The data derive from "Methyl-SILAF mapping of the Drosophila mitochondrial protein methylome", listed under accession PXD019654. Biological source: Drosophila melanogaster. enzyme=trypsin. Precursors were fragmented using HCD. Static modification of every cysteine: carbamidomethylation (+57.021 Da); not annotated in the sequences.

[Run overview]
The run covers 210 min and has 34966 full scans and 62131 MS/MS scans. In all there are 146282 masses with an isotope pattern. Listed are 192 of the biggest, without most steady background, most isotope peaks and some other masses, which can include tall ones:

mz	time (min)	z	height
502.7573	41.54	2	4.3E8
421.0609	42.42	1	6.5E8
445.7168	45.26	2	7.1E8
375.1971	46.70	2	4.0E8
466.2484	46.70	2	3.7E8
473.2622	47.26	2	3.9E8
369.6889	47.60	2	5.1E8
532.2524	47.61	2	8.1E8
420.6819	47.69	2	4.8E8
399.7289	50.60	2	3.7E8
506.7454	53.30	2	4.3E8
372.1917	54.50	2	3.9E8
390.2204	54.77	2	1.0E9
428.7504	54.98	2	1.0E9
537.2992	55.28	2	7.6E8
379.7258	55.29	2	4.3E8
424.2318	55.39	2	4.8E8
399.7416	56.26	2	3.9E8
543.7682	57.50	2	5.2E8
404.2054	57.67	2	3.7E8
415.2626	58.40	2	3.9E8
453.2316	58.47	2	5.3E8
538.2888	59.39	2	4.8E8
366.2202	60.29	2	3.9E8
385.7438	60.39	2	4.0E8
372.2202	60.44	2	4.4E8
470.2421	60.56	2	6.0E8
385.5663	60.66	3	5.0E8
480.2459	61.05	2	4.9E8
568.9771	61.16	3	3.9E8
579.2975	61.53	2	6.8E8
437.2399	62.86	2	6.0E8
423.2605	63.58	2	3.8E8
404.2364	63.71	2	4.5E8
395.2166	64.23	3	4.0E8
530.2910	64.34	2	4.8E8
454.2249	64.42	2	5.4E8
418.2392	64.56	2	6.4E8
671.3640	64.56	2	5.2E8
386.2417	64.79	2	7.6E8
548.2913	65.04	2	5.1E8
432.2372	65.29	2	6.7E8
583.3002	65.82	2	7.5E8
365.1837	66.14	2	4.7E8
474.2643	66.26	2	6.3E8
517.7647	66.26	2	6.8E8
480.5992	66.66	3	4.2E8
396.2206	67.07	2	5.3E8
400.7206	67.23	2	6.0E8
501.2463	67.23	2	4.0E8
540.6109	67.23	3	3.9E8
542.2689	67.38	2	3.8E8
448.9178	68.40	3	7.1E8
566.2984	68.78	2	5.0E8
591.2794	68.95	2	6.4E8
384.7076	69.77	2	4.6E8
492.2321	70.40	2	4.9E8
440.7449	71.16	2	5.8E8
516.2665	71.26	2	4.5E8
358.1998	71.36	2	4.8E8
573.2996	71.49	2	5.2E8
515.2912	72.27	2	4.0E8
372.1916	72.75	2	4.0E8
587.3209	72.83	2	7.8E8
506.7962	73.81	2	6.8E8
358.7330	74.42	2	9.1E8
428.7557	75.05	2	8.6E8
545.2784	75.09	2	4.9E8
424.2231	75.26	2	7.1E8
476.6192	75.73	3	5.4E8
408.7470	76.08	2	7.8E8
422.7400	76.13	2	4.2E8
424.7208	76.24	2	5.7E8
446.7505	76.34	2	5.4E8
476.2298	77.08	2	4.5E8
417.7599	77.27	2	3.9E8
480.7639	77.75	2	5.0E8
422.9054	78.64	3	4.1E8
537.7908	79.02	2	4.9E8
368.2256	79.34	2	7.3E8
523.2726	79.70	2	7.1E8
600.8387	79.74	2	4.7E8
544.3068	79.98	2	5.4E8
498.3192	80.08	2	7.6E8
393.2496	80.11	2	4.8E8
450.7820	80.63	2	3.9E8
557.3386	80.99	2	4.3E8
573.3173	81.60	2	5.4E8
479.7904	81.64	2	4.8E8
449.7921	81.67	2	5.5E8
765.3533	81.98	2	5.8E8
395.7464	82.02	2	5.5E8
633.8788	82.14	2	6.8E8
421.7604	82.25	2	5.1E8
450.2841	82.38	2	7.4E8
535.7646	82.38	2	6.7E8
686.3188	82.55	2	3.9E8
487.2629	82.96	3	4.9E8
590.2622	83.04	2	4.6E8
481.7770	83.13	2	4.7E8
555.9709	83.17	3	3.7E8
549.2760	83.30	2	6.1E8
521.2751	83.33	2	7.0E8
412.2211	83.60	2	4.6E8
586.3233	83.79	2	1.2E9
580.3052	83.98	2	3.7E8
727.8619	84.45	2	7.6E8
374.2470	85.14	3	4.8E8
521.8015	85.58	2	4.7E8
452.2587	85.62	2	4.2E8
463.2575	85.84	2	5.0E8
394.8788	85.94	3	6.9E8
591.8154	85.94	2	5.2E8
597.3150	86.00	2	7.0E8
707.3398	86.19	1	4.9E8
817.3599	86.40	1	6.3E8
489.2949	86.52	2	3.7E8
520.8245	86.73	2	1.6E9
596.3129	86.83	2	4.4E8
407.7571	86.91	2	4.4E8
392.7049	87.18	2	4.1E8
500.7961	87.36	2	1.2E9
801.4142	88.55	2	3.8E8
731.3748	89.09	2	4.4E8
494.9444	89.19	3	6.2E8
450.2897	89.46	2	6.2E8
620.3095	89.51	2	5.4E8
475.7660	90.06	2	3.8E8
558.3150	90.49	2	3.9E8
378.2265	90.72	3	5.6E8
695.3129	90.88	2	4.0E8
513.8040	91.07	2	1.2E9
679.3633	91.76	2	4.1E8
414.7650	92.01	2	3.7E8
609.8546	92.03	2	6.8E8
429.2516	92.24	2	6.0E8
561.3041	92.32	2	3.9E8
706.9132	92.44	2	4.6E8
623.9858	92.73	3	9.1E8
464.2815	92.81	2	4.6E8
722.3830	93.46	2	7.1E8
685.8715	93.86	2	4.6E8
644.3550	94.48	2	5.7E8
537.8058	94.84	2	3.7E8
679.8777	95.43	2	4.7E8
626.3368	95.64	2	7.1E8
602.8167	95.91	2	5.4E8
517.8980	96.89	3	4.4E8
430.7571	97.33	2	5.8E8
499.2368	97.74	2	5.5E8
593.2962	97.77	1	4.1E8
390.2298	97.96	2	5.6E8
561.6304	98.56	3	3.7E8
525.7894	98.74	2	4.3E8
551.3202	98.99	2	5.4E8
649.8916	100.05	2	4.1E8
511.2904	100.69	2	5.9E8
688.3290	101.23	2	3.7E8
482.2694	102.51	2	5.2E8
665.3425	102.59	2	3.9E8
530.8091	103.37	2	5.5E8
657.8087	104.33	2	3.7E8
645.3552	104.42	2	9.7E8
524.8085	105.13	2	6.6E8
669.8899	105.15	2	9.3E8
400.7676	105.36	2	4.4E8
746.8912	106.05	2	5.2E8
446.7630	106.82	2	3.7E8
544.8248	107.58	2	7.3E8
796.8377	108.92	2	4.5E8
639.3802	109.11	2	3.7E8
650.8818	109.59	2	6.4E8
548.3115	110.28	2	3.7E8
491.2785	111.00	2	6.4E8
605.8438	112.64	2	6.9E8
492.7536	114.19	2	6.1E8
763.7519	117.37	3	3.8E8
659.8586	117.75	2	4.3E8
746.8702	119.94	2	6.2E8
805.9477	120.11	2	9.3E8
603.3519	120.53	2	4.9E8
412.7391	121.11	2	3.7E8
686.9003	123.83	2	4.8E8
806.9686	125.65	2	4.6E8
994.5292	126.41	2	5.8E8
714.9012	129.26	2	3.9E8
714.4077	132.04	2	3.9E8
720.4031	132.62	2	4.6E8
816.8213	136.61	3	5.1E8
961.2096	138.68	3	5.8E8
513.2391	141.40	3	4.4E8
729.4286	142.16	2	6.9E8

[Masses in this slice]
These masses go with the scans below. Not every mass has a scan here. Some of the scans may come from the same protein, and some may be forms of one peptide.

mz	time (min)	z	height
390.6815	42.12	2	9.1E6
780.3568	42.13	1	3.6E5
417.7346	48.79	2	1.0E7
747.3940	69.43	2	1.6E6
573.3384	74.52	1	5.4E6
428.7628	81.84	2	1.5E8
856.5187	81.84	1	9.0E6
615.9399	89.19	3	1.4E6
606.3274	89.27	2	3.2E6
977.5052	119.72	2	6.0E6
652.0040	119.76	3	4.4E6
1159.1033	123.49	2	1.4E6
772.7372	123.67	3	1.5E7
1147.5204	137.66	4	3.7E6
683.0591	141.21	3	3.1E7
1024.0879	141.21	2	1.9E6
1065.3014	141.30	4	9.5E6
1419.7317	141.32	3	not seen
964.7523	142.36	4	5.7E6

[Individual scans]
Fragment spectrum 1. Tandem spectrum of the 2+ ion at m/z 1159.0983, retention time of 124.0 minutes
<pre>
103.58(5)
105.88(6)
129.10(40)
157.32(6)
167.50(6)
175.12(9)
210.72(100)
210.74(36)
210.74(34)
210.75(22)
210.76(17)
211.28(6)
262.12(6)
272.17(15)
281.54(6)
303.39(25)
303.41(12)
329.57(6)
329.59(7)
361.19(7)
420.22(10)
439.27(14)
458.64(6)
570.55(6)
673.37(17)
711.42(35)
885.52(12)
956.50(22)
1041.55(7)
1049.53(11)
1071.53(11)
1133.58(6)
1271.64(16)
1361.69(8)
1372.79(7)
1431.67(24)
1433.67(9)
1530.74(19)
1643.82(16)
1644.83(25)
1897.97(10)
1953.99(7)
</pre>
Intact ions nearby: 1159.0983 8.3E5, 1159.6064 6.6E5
Top candidate: SFKGPGVLVCSIDNMPTQLPR via the M+1 peak
Estimated probability: 99%
Fragment ions:
175.12 y1
272.17 y2
420.22 b4
673.37 b7
711.42 y6
885.52 b9
956.50 y8
1041.55 y19++
1071.53 y9
1271.64 y11
1431.67 y12
1530.74 y13
1643.82 y14
1644.83 y14 isotope
1953.99 y18

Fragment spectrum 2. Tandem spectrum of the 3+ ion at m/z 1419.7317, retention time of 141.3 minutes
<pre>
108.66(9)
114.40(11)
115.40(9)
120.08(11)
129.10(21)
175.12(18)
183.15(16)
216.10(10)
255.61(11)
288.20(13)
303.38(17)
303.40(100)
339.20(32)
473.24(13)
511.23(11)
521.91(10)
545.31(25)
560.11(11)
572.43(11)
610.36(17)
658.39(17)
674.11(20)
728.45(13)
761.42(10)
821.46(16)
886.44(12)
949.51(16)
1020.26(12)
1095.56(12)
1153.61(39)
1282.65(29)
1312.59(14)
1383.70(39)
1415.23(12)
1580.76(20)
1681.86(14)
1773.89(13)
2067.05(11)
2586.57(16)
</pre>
Top candidate: SDAKKPLAEENFSYPIQSAIIASNGQLTEGFQYIQELR via the M+1 peak
Estimated probability: 85%
Other possibilities: SDAKKPLAEENFSYPIQSAIIASN[Deamidated]GQLTEGFQYIQELR (prob. 5%)
Fragment ions for the leading candidate:
120.08 F immonium
175.12 y1
216.10 internal-QS
288.20 y2
339.20 internal-PIQ
545.31 y4
610.36 internal-PIQSAI
658.39 y5
821.46 y6
949.51 y7
1095.56 b20++
1153.61 y9
1282.65 y10
1383.70 y11
1580.76 b14
1681.86 y14
1773.89 b16-NH3
2067.05 y18

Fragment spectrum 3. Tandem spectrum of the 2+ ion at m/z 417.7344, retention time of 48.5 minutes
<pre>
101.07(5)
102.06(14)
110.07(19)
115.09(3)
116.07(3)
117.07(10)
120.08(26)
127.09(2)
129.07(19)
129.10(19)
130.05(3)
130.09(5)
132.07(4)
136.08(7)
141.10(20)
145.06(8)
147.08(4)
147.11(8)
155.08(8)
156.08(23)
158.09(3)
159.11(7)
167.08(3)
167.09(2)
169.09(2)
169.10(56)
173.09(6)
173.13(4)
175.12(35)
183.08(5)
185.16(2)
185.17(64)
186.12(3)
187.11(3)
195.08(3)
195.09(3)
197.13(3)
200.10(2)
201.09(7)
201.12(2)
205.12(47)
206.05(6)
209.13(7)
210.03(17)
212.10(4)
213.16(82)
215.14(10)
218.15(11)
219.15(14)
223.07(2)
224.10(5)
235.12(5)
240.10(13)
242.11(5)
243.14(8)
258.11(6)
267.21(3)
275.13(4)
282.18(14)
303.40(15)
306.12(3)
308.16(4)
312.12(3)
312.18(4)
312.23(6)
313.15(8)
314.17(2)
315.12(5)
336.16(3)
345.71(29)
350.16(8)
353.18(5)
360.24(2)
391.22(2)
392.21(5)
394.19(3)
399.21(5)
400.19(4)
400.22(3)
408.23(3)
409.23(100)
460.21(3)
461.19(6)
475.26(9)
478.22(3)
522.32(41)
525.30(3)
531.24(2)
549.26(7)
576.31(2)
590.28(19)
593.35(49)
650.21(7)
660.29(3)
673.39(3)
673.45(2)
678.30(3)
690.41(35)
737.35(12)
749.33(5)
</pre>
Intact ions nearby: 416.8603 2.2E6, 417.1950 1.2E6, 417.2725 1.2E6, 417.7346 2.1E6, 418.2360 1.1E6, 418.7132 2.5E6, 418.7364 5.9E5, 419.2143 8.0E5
Top candidate: GSPALPHR
Estimated probability: 99%
Fragment ions:
110.07 H immonium
117.07 a2
145.06 b2
158.09 y1-NH3
175.12 y1
224.10 b3-H2O
242.11 b3
282.18 internal-PAL
312.18 y2
313.15 b4
345.71 y6++
391.22 y3-H2O
392.21 y3-NH3
408.23 b5-H2O
409.23 y3
522.32 y4
593.35 y5
673.39 y6-NH3
690.41 y6

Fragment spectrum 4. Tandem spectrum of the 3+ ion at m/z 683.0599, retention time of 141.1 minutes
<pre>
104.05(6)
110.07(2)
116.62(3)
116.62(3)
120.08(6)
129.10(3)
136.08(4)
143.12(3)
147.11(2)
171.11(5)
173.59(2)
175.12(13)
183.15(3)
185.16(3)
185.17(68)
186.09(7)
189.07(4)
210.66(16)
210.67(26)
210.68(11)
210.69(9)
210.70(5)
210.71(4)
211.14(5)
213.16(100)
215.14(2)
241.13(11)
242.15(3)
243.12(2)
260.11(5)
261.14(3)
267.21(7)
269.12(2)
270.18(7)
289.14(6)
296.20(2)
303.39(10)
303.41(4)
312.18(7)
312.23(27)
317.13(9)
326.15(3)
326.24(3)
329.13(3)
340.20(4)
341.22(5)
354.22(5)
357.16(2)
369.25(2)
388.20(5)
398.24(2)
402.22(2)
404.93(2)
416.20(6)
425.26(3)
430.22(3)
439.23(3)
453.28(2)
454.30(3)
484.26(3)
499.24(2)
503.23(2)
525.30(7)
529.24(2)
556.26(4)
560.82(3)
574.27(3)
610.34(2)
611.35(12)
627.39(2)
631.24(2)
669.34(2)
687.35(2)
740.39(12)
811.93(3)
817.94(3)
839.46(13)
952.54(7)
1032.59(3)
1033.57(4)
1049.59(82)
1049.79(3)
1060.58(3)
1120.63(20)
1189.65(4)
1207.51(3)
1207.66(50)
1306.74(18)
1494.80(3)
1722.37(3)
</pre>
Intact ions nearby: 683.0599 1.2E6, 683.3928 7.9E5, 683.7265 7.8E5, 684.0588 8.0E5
Top candidate: VLVLGAGMVSAPLVEWLHR
Estimated probability: 99%
Fragment ions:
104.05 M immonium
110.07 H immonium
143.12 internal-LG-CO
171.11 internal-LG
175.12 y1
183.15 internal-PL-CO
185.17 a2
186.09 internal-GAG
189.07 internal-GM
211.14 internal-PL
213.16 b2
242.15 internal-LGA
260.11 internal-AGM
270.18 internal-VLG
312.18 y2
312.23 b3
317.13 internal-GAGM
326.24 internal-LVL
341.22 internal-VLGA
425.26 y3
525.30 y8++
560.82 y9++
611.35 y4
740.39 y5
811.93 y15++
839.46 y6
952.54 y7
1049.59 y8
1120.63 y9
1189.65 y10-H2O
1207.66 y10
1306.74 y11
1494.80 y13

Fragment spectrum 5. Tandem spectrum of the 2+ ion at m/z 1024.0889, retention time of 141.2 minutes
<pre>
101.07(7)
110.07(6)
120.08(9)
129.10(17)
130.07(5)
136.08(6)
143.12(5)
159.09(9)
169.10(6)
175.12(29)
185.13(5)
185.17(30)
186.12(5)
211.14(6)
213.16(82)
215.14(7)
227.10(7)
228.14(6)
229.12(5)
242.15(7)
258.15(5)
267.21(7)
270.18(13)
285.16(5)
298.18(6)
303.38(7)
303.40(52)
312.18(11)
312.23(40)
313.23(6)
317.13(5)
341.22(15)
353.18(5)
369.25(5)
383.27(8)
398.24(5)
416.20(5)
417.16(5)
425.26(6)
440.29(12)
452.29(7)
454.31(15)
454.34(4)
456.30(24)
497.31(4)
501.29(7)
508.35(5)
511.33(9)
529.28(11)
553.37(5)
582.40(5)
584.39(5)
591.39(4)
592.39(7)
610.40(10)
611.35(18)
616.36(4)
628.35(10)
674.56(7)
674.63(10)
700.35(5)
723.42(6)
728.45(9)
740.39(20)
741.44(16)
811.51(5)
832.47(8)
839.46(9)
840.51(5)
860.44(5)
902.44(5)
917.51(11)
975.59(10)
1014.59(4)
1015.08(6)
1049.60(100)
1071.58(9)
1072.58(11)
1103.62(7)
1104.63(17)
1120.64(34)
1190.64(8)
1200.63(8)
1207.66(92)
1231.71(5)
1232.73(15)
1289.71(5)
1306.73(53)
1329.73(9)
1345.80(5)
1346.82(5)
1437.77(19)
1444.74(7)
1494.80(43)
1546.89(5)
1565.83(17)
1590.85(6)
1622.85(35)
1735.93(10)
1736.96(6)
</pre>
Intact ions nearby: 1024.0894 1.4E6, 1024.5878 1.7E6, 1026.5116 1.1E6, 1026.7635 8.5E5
Same neutral mass as scan 4, in a different charge state and at about the same time. Recurring here: that scan's y4, y5, y6, y8, y9, y10, y11 and y13.
Top candidate: VLVLGAGMVSAPLVEWLHR
Estimated probability: 99%
Fragment ions:
110.07 H immonium
159.09 W immonium
169.10 internal-AP
175.12 y1
185.17 a2
211.14 internal-PL
213.16 b2
229.12 internal-VE
242.15 internal-LGA
258.15 internal-VSA
270.18 internal-VLG
312.18 y2
312.23 b3
317.13 internal-GAGM
341.22 internal-VLGA
383.27 internal-LVLG
425.26 y3
553.37 b6
582.40 a7
592.39 b7-H2O
610.40 b7
611.35 y4
723.42 b8-H2O
740.39 y5
839.46 y6
840.51 b9
1015.08 prec-H2O++
1049.60 y8
1120.64 y9
1190.64 y10-NH3
1207.66 y10
1289.71 y11-NH3
1306.73 y11
1437.77 y12
1494.80 y13
1565.83 y14
1622.85 y15
1735.93 y16

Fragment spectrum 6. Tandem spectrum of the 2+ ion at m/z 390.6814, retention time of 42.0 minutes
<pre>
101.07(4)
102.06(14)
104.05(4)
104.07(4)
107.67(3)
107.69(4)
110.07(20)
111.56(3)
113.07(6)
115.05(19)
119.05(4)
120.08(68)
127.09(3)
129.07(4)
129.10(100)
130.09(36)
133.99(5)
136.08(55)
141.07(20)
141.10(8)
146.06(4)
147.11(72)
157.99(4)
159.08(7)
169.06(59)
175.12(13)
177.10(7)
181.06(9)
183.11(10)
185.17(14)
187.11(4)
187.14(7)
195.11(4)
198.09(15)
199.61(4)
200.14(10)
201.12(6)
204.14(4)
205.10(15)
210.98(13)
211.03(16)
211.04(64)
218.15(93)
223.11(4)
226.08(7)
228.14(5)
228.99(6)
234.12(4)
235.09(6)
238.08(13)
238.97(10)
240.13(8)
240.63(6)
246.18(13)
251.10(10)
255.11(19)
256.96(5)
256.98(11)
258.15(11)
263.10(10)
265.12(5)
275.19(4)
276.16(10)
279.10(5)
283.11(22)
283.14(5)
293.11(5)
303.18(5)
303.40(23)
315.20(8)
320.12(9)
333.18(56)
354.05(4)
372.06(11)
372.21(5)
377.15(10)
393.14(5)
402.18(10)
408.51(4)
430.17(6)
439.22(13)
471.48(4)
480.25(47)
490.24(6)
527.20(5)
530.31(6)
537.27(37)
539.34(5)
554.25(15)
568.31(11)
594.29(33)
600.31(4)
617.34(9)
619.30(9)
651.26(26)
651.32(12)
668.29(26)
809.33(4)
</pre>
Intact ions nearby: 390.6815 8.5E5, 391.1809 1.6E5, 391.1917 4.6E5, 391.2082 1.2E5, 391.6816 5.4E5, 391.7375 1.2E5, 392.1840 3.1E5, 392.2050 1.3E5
Top candidate: EGGGFDAK
Estimated probability: 99%
Fragment ions:
102.06 a1
120.08 F immonium
129.10 y1-H2O
130.09 y1-NH3
147.11 y1
159.08 a2
169.06 b2-H2O
200.14 y2-H2O
201.12 y2-NH3
218.15 y2
226.08 b3-H2O
240.63 y4++
283.11 b4-H2O
320.12 internal-GFD
333.18 y3
377.15 internal-GGFD
430.17 b5-H2O
480.25 y4
537.27 y5
594.29 y6
651.32 y7

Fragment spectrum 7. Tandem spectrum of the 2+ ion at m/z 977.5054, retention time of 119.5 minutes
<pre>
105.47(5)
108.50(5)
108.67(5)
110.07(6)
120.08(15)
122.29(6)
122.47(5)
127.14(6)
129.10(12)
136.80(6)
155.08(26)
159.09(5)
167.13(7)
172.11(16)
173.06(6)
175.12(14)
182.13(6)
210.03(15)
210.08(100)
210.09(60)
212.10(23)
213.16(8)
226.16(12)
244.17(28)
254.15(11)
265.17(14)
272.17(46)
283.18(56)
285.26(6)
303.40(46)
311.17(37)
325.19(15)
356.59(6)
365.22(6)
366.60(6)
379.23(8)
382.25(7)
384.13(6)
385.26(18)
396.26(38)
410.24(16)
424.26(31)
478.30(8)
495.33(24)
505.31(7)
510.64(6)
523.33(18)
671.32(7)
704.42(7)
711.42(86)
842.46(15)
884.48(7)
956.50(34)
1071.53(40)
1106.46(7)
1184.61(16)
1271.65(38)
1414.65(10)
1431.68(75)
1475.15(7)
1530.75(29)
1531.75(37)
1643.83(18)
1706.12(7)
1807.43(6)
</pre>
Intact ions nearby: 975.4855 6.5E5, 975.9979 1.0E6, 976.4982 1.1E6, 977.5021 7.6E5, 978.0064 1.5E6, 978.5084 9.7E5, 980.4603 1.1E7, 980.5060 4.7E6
Top candidate: GPGVLVCSIDNMPTQLPR
Estimated probability: 99%
Fragment ions:
155.08 b2
175.12 y1
212.10 b3
213.16 internal-VL
254.15 internal-PGV
272.17 y2
283.18 a4
311.17 b4
385.26 y3
396.26 a5
424.26 b5
495.33 a6
505.31 b6-H2O
523.33 b6
711.42 y6
842.46 y7
956.50 y8
1071.53 y9
1184.61 y10
1271.65 y11
1414.65 y12-NH3
1431.68 y12
1530.75 y13
1531.75 y13 isotope
1643.83 y14

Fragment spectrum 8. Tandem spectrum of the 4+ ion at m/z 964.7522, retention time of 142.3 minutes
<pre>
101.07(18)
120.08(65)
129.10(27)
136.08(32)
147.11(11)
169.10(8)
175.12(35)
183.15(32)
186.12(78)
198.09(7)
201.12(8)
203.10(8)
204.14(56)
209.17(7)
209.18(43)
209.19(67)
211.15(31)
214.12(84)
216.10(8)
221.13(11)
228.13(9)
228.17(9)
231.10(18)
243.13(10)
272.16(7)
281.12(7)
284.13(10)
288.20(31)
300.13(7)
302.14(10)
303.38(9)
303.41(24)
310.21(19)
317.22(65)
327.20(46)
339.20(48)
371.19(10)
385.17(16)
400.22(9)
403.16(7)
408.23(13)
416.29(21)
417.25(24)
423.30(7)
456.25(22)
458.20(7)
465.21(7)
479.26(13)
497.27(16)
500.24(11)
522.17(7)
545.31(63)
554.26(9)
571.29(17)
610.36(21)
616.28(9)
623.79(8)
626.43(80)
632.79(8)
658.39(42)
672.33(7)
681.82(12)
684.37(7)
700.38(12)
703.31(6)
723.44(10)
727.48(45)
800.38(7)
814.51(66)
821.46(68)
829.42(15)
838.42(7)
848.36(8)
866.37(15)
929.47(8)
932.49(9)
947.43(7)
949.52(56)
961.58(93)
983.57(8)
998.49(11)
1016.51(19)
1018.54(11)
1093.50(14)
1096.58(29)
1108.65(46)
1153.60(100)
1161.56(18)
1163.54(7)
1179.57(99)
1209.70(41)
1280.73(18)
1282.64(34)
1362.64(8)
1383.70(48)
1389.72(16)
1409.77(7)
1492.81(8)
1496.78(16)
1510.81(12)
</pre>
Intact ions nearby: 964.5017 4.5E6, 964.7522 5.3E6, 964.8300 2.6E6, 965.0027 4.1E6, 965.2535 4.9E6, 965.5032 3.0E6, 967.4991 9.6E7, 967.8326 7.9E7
Top candidate: KPLAEENFSYPIQSAIIASNGQLTEGFQYIQELR via the M+1 peak
Estimated probability: 85%
Other possibilities: KPLAEENFSYPIQSAIIASN[Deamidated]GQLTEGFQYIQELR (prob. 10%)
Fragment ions for the leading candidate:
101.07 Q immonium
120.08 F immonium
136.08 Y immonium
175.12 y1
272.16 internal-SAI
288.20 y2
300.13 internal-NGQ
339.20 internal-PIQ
371.19 internal-IQE
400.22 y3-NH3
417.25 y3
497.27 internal-PIQSA
500.24 b9-NH3++
545.31 y4
610.36 internal-PIQSAI
658.39 y5
821.46 y6
829.42 b15-H2O++
838.42 b15++
929.47 b8
932.49 y7-NH3
949.52 y7
998.49 b9-H2O
1016.51 b9
1096.58 y8
1153.60 y9
1161.56 b10-H2O
1179.57 b10
1282.64 y10
1383.70 y11
1389.72 b12
1496.78 y12

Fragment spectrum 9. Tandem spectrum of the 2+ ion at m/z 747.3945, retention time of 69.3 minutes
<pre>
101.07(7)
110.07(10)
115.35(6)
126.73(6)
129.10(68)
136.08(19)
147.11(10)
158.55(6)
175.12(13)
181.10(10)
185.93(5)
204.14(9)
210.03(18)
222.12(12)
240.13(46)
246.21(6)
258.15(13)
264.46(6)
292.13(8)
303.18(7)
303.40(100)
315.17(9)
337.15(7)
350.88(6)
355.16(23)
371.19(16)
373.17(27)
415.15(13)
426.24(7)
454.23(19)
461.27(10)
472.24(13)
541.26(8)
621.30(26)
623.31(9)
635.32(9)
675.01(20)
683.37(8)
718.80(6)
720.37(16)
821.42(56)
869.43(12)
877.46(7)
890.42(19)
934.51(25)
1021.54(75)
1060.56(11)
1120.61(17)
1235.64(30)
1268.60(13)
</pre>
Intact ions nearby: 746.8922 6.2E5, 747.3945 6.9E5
Top candidate: EKDVSITVCSQVK via the M+1 peak
Estimated probability: 99%
Fragment ions:
101.07 Q immonium
129.10 y1-H2O
147.11 y1
240.13 b2-H2O
258.15 b2
315.17 internal-SQV
355.16 b3-H2O
373.17 b3
454.23 b4-H2O
461.27 y4
472.24 b4
541.26 b5-H2O
621.30 y5
720.37 y6
821.42 y7
934.51 y8
1021.54 y9
1120.61 y10
1235.64 y11

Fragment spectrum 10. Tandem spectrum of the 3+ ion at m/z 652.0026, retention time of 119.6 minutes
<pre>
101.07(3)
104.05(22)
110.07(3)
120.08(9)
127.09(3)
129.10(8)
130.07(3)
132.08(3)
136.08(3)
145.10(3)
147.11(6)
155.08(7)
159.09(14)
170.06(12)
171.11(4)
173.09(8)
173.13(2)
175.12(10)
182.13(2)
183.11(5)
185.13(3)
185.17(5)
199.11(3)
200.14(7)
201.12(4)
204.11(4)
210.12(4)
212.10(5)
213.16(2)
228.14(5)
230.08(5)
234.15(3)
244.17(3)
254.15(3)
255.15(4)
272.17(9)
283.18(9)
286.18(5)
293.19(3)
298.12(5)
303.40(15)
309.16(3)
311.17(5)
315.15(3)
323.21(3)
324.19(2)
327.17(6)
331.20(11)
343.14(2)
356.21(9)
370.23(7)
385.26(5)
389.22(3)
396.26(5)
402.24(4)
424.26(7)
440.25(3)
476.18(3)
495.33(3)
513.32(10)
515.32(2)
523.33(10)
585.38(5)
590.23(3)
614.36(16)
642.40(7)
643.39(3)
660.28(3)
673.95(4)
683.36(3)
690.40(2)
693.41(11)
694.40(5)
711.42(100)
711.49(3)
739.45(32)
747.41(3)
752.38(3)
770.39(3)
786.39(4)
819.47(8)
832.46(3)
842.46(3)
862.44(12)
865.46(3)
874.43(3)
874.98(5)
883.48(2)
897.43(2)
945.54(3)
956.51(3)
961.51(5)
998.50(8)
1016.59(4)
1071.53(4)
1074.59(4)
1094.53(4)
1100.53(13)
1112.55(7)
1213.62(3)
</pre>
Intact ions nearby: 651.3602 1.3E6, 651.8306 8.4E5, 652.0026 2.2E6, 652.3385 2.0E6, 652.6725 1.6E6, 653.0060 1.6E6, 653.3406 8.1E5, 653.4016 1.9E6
The same neutral mass as scan 7, in a different charge state and at about the same time. The peaks in common include scan 7's b6, y1, y2, y3, y6, y7, y8 and y9.
Top candidate: GPGVLVCSIDNMPTQLPR
Estimated probability: 99%
Fragment ions:
101.07 Q immonium
104.05 M immonium
127.09 a2
155.08 b2
171.11 internal-PT-CO
173.13 internal-SI-CO
175.12 y1
183.11 internal-SI-H2O
185.17 internal-VL-CO
199.11 internal-PT
201.12 internal-SI
212.10 b3
213.16 internal-VL
230.08 internal-DN
254.15 internal-PGV
255.15 y2-NH3
272.17 y2
283.18 a4
309.16 internal-PTQ-H2O
311.17 b4
327.17 internal-PTQ
343.14 internal-NMP
356.21 y6++
385.26 y3
396.26 a5
424.26 b5
440.25 internal-PTQL
476.18 internal-CSID
495.33 a6
513.32 y4
523.33 b6
614.36 y5
683.36 b7
693.41 y6-H2O
711.42 y6
752.38 b8-H2O
770.39 b8
842.46 y7
865.46 b9-H2O
883.48 b9
956.51 y8
998.50 b10
1071.53 y9
1094.53 b11-H2O
1112.55 b11

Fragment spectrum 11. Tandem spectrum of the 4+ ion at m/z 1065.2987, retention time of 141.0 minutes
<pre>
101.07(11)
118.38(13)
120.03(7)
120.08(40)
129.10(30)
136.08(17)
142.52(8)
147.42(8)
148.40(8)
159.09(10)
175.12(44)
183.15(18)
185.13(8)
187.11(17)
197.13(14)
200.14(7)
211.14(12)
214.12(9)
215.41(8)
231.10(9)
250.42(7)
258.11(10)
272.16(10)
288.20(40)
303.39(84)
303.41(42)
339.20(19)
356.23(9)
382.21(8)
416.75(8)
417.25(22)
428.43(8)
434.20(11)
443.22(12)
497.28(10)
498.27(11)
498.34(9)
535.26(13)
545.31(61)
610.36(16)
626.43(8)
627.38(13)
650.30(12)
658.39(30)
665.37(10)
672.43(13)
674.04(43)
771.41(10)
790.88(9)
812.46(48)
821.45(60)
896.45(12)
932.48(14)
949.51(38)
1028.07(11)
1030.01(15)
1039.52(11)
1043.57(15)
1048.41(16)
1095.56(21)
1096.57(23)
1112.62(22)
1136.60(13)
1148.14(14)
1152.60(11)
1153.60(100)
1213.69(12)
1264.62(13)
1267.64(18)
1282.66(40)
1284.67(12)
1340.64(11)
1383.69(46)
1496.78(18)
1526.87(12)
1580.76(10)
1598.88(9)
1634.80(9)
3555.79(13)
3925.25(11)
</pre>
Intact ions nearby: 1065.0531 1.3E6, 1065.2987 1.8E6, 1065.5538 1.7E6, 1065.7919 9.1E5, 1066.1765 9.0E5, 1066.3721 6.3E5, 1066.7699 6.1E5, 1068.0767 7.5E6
Top candidate: SDAKKPLAEENFSYPIQSAIIASN[Deamidated]GQLTEGFQYIQELR via the M+1 peak
Estimated probability: 40%
Other possibilities: SDAKKPLAEENFSYPIQSAIIASNGQLTEGFQYIQELR via the M+2 peak (prob. 40%); other (prob. 20%)
Fragment ions for the leading candidate:
101.07 Q immonium
120.08 F immonium
136.08 Y immonium
175.12 y1
183.15 internal-PL-CO
185.13 internal-LA
200.14 internal-AK
211.14 internal-PL
231.10 internal-TE
258.11 internal-QE
272.16 internal-SAI
288.20 y2
339.20 internal-PIQ
417.25 y3
497.28 internal-PIQSA
545.31 y4
610.36 internal-PIQSAI
658.39 y5
790.88 b14++
821.45 y6
932.48 y7-NH3
949.51 y7
1030.01 b19-H2O++
1095.56 b20++
1096.57 y8
1153.60 y9
1264.62 y10-H2O
1282.66 y10
1383.69 y11
1496.78 y12
1580.76 b14

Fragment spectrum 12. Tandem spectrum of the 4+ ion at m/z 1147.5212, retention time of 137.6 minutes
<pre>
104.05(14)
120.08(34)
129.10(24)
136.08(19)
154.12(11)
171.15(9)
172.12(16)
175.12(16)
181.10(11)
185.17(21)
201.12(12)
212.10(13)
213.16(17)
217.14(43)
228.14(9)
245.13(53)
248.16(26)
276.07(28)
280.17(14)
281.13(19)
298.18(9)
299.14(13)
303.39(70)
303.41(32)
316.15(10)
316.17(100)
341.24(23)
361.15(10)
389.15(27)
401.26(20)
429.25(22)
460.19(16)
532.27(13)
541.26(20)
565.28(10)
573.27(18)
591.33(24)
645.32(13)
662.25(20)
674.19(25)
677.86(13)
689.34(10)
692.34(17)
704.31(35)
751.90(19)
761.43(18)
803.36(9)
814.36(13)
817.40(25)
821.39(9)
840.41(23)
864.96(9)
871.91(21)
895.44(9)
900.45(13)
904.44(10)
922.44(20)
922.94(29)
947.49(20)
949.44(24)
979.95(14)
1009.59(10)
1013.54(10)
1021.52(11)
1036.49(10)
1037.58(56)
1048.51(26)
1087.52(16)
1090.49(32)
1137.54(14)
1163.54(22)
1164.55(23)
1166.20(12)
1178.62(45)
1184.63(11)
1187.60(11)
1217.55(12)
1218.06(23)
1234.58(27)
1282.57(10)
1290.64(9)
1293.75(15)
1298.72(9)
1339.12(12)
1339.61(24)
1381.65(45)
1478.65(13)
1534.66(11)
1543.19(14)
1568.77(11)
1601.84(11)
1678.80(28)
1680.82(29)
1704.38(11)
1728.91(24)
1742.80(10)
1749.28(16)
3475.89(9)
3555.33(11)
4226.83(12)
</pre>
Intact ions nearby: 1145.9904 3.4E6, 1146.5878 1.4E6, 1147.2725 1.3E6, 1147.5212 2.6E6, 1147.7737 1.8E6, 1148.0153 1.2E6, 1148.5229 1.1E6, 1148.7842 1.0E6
Top candidate: MLAICDISADPGGSIEFMN[Deamidated]ECTTIDTPFCLYDADRNKDTK via the M+1 peak
Estimated probability: 65%
Other possibilities: MLAICDISADPGGSIEFMNECTTIDTPFCLYDADRNKDTK via the M+2 peak (prob. 25%)
Fragment ions for the leading candidate:
104.05 M immonium
120.08 F immonium
129.10 y1-H2O
136.08 Y immonium
212.10 internal-PGG
217.14 a2
245.13 b2
248.16 y2
299.14 internal-PGGS
316.15 internal-DIS
316.17 b3
389.15 internal-ICD
401.26 a4
429.25 b4
460.19 internal-AICD
541.26 internal-PGGSIE
704.31 b6
761.43 y6
817.40 b7
871.91 y14++
904.44 b8
922.44 y15++
922.94 y15++ isotope
947.49 y8
979.95 y16++
1036.49 y17++
1090.49 b10
1137.54 y19++
1166.20 y30+++
1217.55 y20++
1218.06 y20++ isotope
1339.61 y22++
1478.65 y24++
1534.66 y25-NH3++
1543.19 y25++

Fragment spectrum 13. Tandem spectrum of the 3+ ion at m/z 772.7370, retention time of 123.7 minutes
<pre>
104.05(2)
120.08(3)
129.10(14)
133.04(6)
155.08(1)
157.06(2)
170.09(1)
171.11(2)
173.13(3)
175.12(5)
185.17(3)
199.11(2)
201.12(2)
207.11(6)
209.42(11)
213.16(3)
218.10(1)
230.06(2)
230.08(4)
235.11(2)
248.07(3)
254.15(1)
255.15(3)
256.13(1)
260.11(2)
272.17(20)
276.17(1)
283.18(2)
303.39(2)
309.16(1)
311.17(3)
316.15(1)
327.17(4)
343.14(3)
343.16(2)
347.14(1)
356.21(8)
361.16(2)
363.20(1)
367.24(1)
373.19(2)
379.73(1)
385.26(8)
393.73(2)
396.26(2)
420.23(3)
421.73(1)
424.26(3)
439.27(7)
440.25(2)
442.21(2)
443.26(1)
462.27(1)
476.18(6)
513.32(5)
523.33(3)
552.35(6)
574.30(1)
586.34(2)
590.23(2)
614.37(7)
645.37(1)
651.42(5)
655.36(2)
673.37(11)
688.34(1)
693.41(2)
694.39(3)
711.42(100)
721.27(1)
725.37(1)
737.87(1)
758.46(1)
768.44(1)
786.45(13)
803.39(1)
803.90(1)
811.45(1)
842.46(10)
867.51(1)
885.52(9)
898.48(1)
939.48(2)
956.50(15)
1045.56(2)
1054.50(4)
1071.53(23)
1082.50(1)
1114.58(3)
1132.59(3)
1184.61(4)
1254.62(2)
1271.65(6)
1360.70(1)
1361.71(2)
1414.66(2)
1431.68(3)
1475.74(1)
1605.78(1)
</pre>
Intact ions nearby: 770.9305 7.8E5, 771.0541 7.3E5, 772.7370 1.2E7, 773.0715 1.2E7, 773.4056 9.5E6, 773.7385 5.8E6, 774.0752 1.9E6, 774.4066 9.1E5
Relative to scan 7, this peptide measures about 362.19 Da heavier. The peaks in common include scan 7's y3, y6, y7, y8, y9, y10, y11 and y12. Shifted by that mass: scan 7's b3 to 574.30 (b6 here), b4 to 673.37 (b7 here), b5 to 786.45 (b8 here), b6 to 885.52 (b9 here).
Top candidate: SFKGPGVLVCSIDNMPTQLPR
Estimated probability: 99%
Fragment ions:
104.05 M immonium
120.08 F immonium
133.04 C(cam) immonium
155.08 internal-GP
171.11 internal-PT-CO
173.13 internal-SI-CO
175.12 y1
185.17 internal-VL-CO
199.11 internal-PT
201.12 internal-SI
207.11 a2
213.16 internal-VL
230.06 internal-CS-H2O
230.08 internal-DN
235.11 b2
248.07 internal-CS
254.15 internal-PGV
255.15 y2-NH3
260.11 internal-VC
272.17 y2
276.17 internal-FK
283.18 internal-KGP
309.16 internal-PTQ-H2O
311.17 internal-GPGV
316.15 internal-SID
327.17 internal-PTQ
343.14 internal-NMP
343.16 internal-IDN
347.14 internal-VCS
356.21 y6++
361.16 internal-CSI
363.20 b3
367.24 internal-PGVL
373.19 internal-LVC
385.26 y3
393.73 b8++
420.23 b4
421.73 y7++
443.26 b9++
476.18 internal-CSID
513.32 y4
574.30 b6
614.37 y5
645.37 a7
655.36 b7-H2O
673.37 b7
693.41 y6-H2O
694.39 y6-NH3
711.42 y6
737.87 b14++
758.46 a8
768.44 b8-H2O
786.45 b8
803.39 b15++
803.90 b15++ isotope
842.46 y7
867.51 b9-H2O
885.52 b9
939.48 y8-NH3
956.50 y8
1045.56 b10
1054.50 y9-NH3
1071.53 y9
1114.58 b11-H2O
1132.59 b11
1184.61 y10
1254.62 y11-NH3
1271.65 y11
1360.70 b13
1361.71 b13 isotope
1414.66 y12-NH3
1431.68 y12
1605.78 b15

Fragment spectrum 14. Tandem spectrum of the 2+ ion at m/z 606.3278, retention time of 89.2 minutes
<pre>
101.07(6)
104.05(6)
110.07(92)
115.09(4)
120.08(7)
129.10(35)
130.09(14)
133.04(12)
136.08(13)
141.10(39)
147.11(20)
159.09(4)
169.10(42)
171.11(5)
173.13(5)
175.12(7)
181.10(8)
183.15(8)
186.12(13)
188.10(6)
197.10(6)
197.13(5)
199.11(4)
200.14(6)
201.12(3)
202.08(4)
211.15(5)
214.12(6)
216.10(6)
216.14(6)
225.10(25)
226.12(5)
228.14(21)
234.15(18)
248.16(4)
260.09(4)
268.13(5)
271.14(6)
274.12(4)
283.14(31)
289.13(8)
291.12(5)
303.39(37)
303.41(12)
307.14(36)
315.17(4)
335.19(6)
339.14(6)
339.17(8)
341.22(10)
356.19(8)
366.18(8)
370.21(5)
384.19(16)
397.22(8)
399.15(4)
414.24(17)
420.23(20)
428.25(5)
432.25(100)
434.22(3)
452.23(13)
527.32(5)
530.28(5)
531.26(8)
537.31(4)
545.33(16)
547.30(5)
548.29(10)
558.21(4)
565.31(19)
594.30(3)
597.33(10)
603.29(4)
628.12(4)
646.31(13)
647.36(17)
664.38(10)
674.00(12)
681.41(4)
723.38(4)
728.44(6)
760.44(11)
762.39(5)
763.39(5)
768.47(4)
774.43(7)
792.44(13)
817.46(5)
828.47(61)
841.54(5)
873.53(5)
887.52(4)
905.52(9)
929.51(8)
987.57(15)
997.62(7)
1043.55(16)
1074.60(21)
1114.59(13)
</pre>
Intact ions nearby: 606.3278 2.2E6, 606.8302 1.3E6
Top candidate: PANTPWLPTSK
Estimated probability: 99%
Fragment ions:
129.10 y1-H2O
130.09 y1-NH3
141.10 a2
147.11 y1
159.09 W immonium
169.10 b2
216.14 y2-H2O
234.15 y2
283.14 b3
335.19 y3
356.19 a4
366.18 b4-H2O
384.19 b4
397.22 internal-PWL
414.24 y4-H2O
432.25 y4
527.32 y5-H2O
545.33 y5
597.33 prec-H2O++
762.39 b7-H2O
763.39 b7-NH3
828.47 y7
929.51 y8
1043.55 y9
1114.59 y10

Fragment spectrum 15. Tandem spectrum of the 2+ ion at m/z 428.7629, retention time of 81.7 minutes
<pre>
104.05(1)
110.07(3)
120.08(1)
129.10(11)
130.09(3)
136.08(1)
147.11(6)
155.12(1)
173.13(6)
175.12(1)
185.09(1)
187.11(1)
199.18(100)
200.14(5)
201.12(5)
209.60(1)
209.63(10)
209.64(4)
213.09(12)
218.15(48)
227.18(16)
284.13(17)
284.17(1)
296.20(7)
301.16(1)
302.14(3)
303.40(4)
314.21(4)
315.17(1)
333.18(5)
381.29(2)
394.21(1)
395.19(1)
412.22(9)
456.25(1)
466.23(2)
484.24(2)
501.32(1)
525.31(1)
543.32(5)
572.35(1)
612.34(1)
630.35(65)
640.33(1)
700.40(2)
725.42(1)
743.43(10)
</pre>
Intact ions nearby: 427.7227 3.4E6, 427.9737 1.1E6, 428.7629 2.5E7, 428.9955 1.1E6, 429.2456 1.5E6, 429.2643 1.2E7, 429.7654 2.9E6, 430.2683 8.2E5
Top candidate: LISIPDAK
Estimated probability: 99%
Fragment ions:
129.10 y1-H2O
130.09 y1-NH3
147.11 y1
185.09 internal-PD-CO
199.18 a2
200.14 y2-H2O
201.12 y2-NH3
213.09 internal-PD
218.15 y2
227.18 b2
284.13 internal-PDA
296.20 b3-H2O
314.21 b3
315.17 y3-H2O
333.18 y3
412.22 y4-H2O
525.31 y5-H2O
543.32 y5
612.34 y6-H2O
630.35 y6
725.42 y7-H2O
743.43 y7

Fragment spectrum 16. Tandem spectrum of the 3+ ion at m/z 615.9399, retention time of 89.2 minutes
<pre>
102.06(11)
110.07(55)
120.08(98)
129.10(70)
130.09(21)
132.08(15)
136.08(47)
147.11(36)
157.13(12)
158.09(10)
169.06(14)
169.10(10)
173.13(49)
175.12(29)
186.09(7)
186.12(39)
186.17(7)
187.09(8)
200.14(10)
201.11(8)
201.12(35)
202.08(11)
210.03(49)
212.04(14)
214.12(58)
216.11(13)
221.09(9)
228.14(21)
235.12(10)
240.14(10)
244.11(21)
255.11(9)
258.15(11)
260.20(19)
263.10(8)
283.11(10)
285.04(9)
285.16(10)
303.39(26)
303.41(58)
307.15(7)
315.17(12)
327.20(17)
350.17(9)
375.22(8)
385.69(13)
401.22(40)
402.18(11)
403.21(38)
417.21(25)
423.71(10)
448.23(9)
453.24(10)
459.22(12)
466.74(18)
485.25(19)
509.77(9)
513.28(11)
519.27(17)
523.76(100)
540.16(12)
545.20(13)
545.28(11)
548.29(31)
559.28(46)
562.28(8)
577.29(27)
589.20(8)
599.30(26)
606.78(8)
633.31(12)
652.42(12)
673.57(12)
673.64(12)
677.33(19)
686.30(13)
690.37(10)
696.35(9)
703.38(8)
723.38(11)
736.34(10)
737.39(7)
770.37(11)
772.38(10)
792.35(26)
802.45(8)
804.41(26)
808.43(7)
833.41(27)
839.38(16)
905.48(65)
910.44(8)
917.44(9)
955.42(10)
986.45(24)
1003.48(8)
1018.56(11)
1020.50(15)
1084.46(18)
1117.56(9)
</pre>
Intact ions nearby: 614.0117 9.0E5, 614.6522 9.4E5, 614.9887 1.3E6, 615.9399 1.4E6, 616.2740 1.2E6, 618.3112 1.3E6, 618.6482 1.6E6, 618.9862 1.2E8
Top candidate: EGGGFDAKEYDEFPER
Estimated probability: 99%
Fragment ions:
102.06 a1
120.08 F immonium
136.08 Y immonium
158.09 y1-NH3
169.06 b2-H2O
175.12 y1
201.11 y3++
283.11 b4-H2O
401.22 y3
545.20 b6-H2O
548.29 y4
606.78 y9++
677.33 y5
792.35 y6
955.42 y7
1084.46 y8
Looks chimeric with: NVLPAAVEQYK (2+), giving y1 147.11, b2 214.12, b3 327.20, y6 737.39, y7 808.43, y8 905.48, y9 1018.56

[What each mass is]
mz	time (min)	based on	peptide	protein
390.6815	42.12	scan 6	EGGGFDAK	Alpha-aminoadipic semialdehyde synthase, mitochondrial (Q6NP53)
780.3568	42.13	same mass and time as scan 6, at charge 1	EGGGFDAK	Alpha-aminoadipic semialdehyde synthase, mitochondrial (Q6NP53)
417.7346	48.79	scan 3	GSPALPHR	Alpha-aminoadipic semialdehyde synthase, mitochondrial (Q6NP53)
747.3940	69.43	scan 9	EKDVSITVCSQVK via the M+1 peak	Alpha-aminoadipic semialdehyde synthase, mitochondrial (Q6NP53)
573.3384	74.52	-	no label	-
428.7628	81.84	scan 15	LISIPDAK	Alpha-aminoadipic semialdehyde synthase, mitochondrial (Q6NP53)
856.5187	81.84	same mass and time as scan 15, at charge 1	LISIPDAK	Alpha-aminoadipic semialdehyde synthase, mitochondrial (Q6NP53)
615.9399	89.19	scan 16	EGGGFDAKEYDEFPER	Alpha-aminoadipic semialdehyde synthase, mitochondrial (Q6NP53)
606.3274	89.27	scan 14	PANTPWLPTSK	Alpha-aminoadipic semialdehyde synthase, mitochondrial (Q6NP53)
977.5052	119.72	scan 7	GPGVLVCSIDNMPTQLPR	Alpha-aminoadipic semialdehyde synthase, mitochondrial (Q6NP53)
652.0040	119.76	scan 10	GPGVLVCSIDNMPTQLPR	Alpha-aminoadipic semialdehyde synthase, mitochondrial (Q6NP53)
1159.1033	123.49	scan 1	SFKGPGVLVCSIDNMPTQLPR via the M+1 peak	Alpha-aminoadipic semialdehyde synthase, mitochondrial (Q6NP53)
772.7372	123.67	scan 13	SFKGPGVLVCSIDNMPTQLPR	Alpha-aminoadipic semialdehyde synthase, mitochondrial (Q6NP53)
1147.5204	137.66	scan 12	MLAICDISADPGGSIEFMN[Deamidated]ECTTIDTPFCLYDADRNKDTK via the M+1 peak (uncertain)	Alpha-aminoadipic semialdehyde synthase, mitochondrial (Q6NP53)
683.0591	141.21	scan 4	VLVLGAGMVSAPLVEWLHR	Alpha-aminoadipic semialdehyde synthase, mitochondrial (Q6NP53)
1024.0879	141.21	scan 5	VLVLGAGMVSAPLVEWLHR	Alpha-aminoadipic semialdehyde synthase, mitochondrial (Q6NP53)
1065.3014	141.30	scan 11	SDAKKPLAEENFSYPIQSAIIASN[Deamidated]GQLTEGFQYIQELR via the M+1 peak (uncertain)	Alpha-aminoadipic semialdehyde synthase, mitochondrial (Q6NP53)
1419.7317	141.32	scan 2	SDAKKPLAEENFSYPIQSAIIASNGQLTEGFQYIQELR via the M+1 peak	Alpha-aminoadipic semialdehyde synthase, mitochondrial (Q6NP53)
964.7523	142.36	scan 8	KPLAEENFSYPIQSAIIASNGQLTEGFQYIQELR via the M+1 peak	Alpha-aminoadipic semialdehyde synthase, mitochondrial (Q6NP53)

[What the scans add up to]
- Scans 1, 2, 3, 4, 5, 6, 7, 8, 9, 10, 11, 12, 13, 14, 15 and 16: 12 peptides of Alpha-aminoadipic semialdehyde synthase, mitochondrial (BEST:CK02318, Q6NP53). These scans cover residues 309-324, 353-360, 365-444, 464-501 and 522-553 of its 964 residues.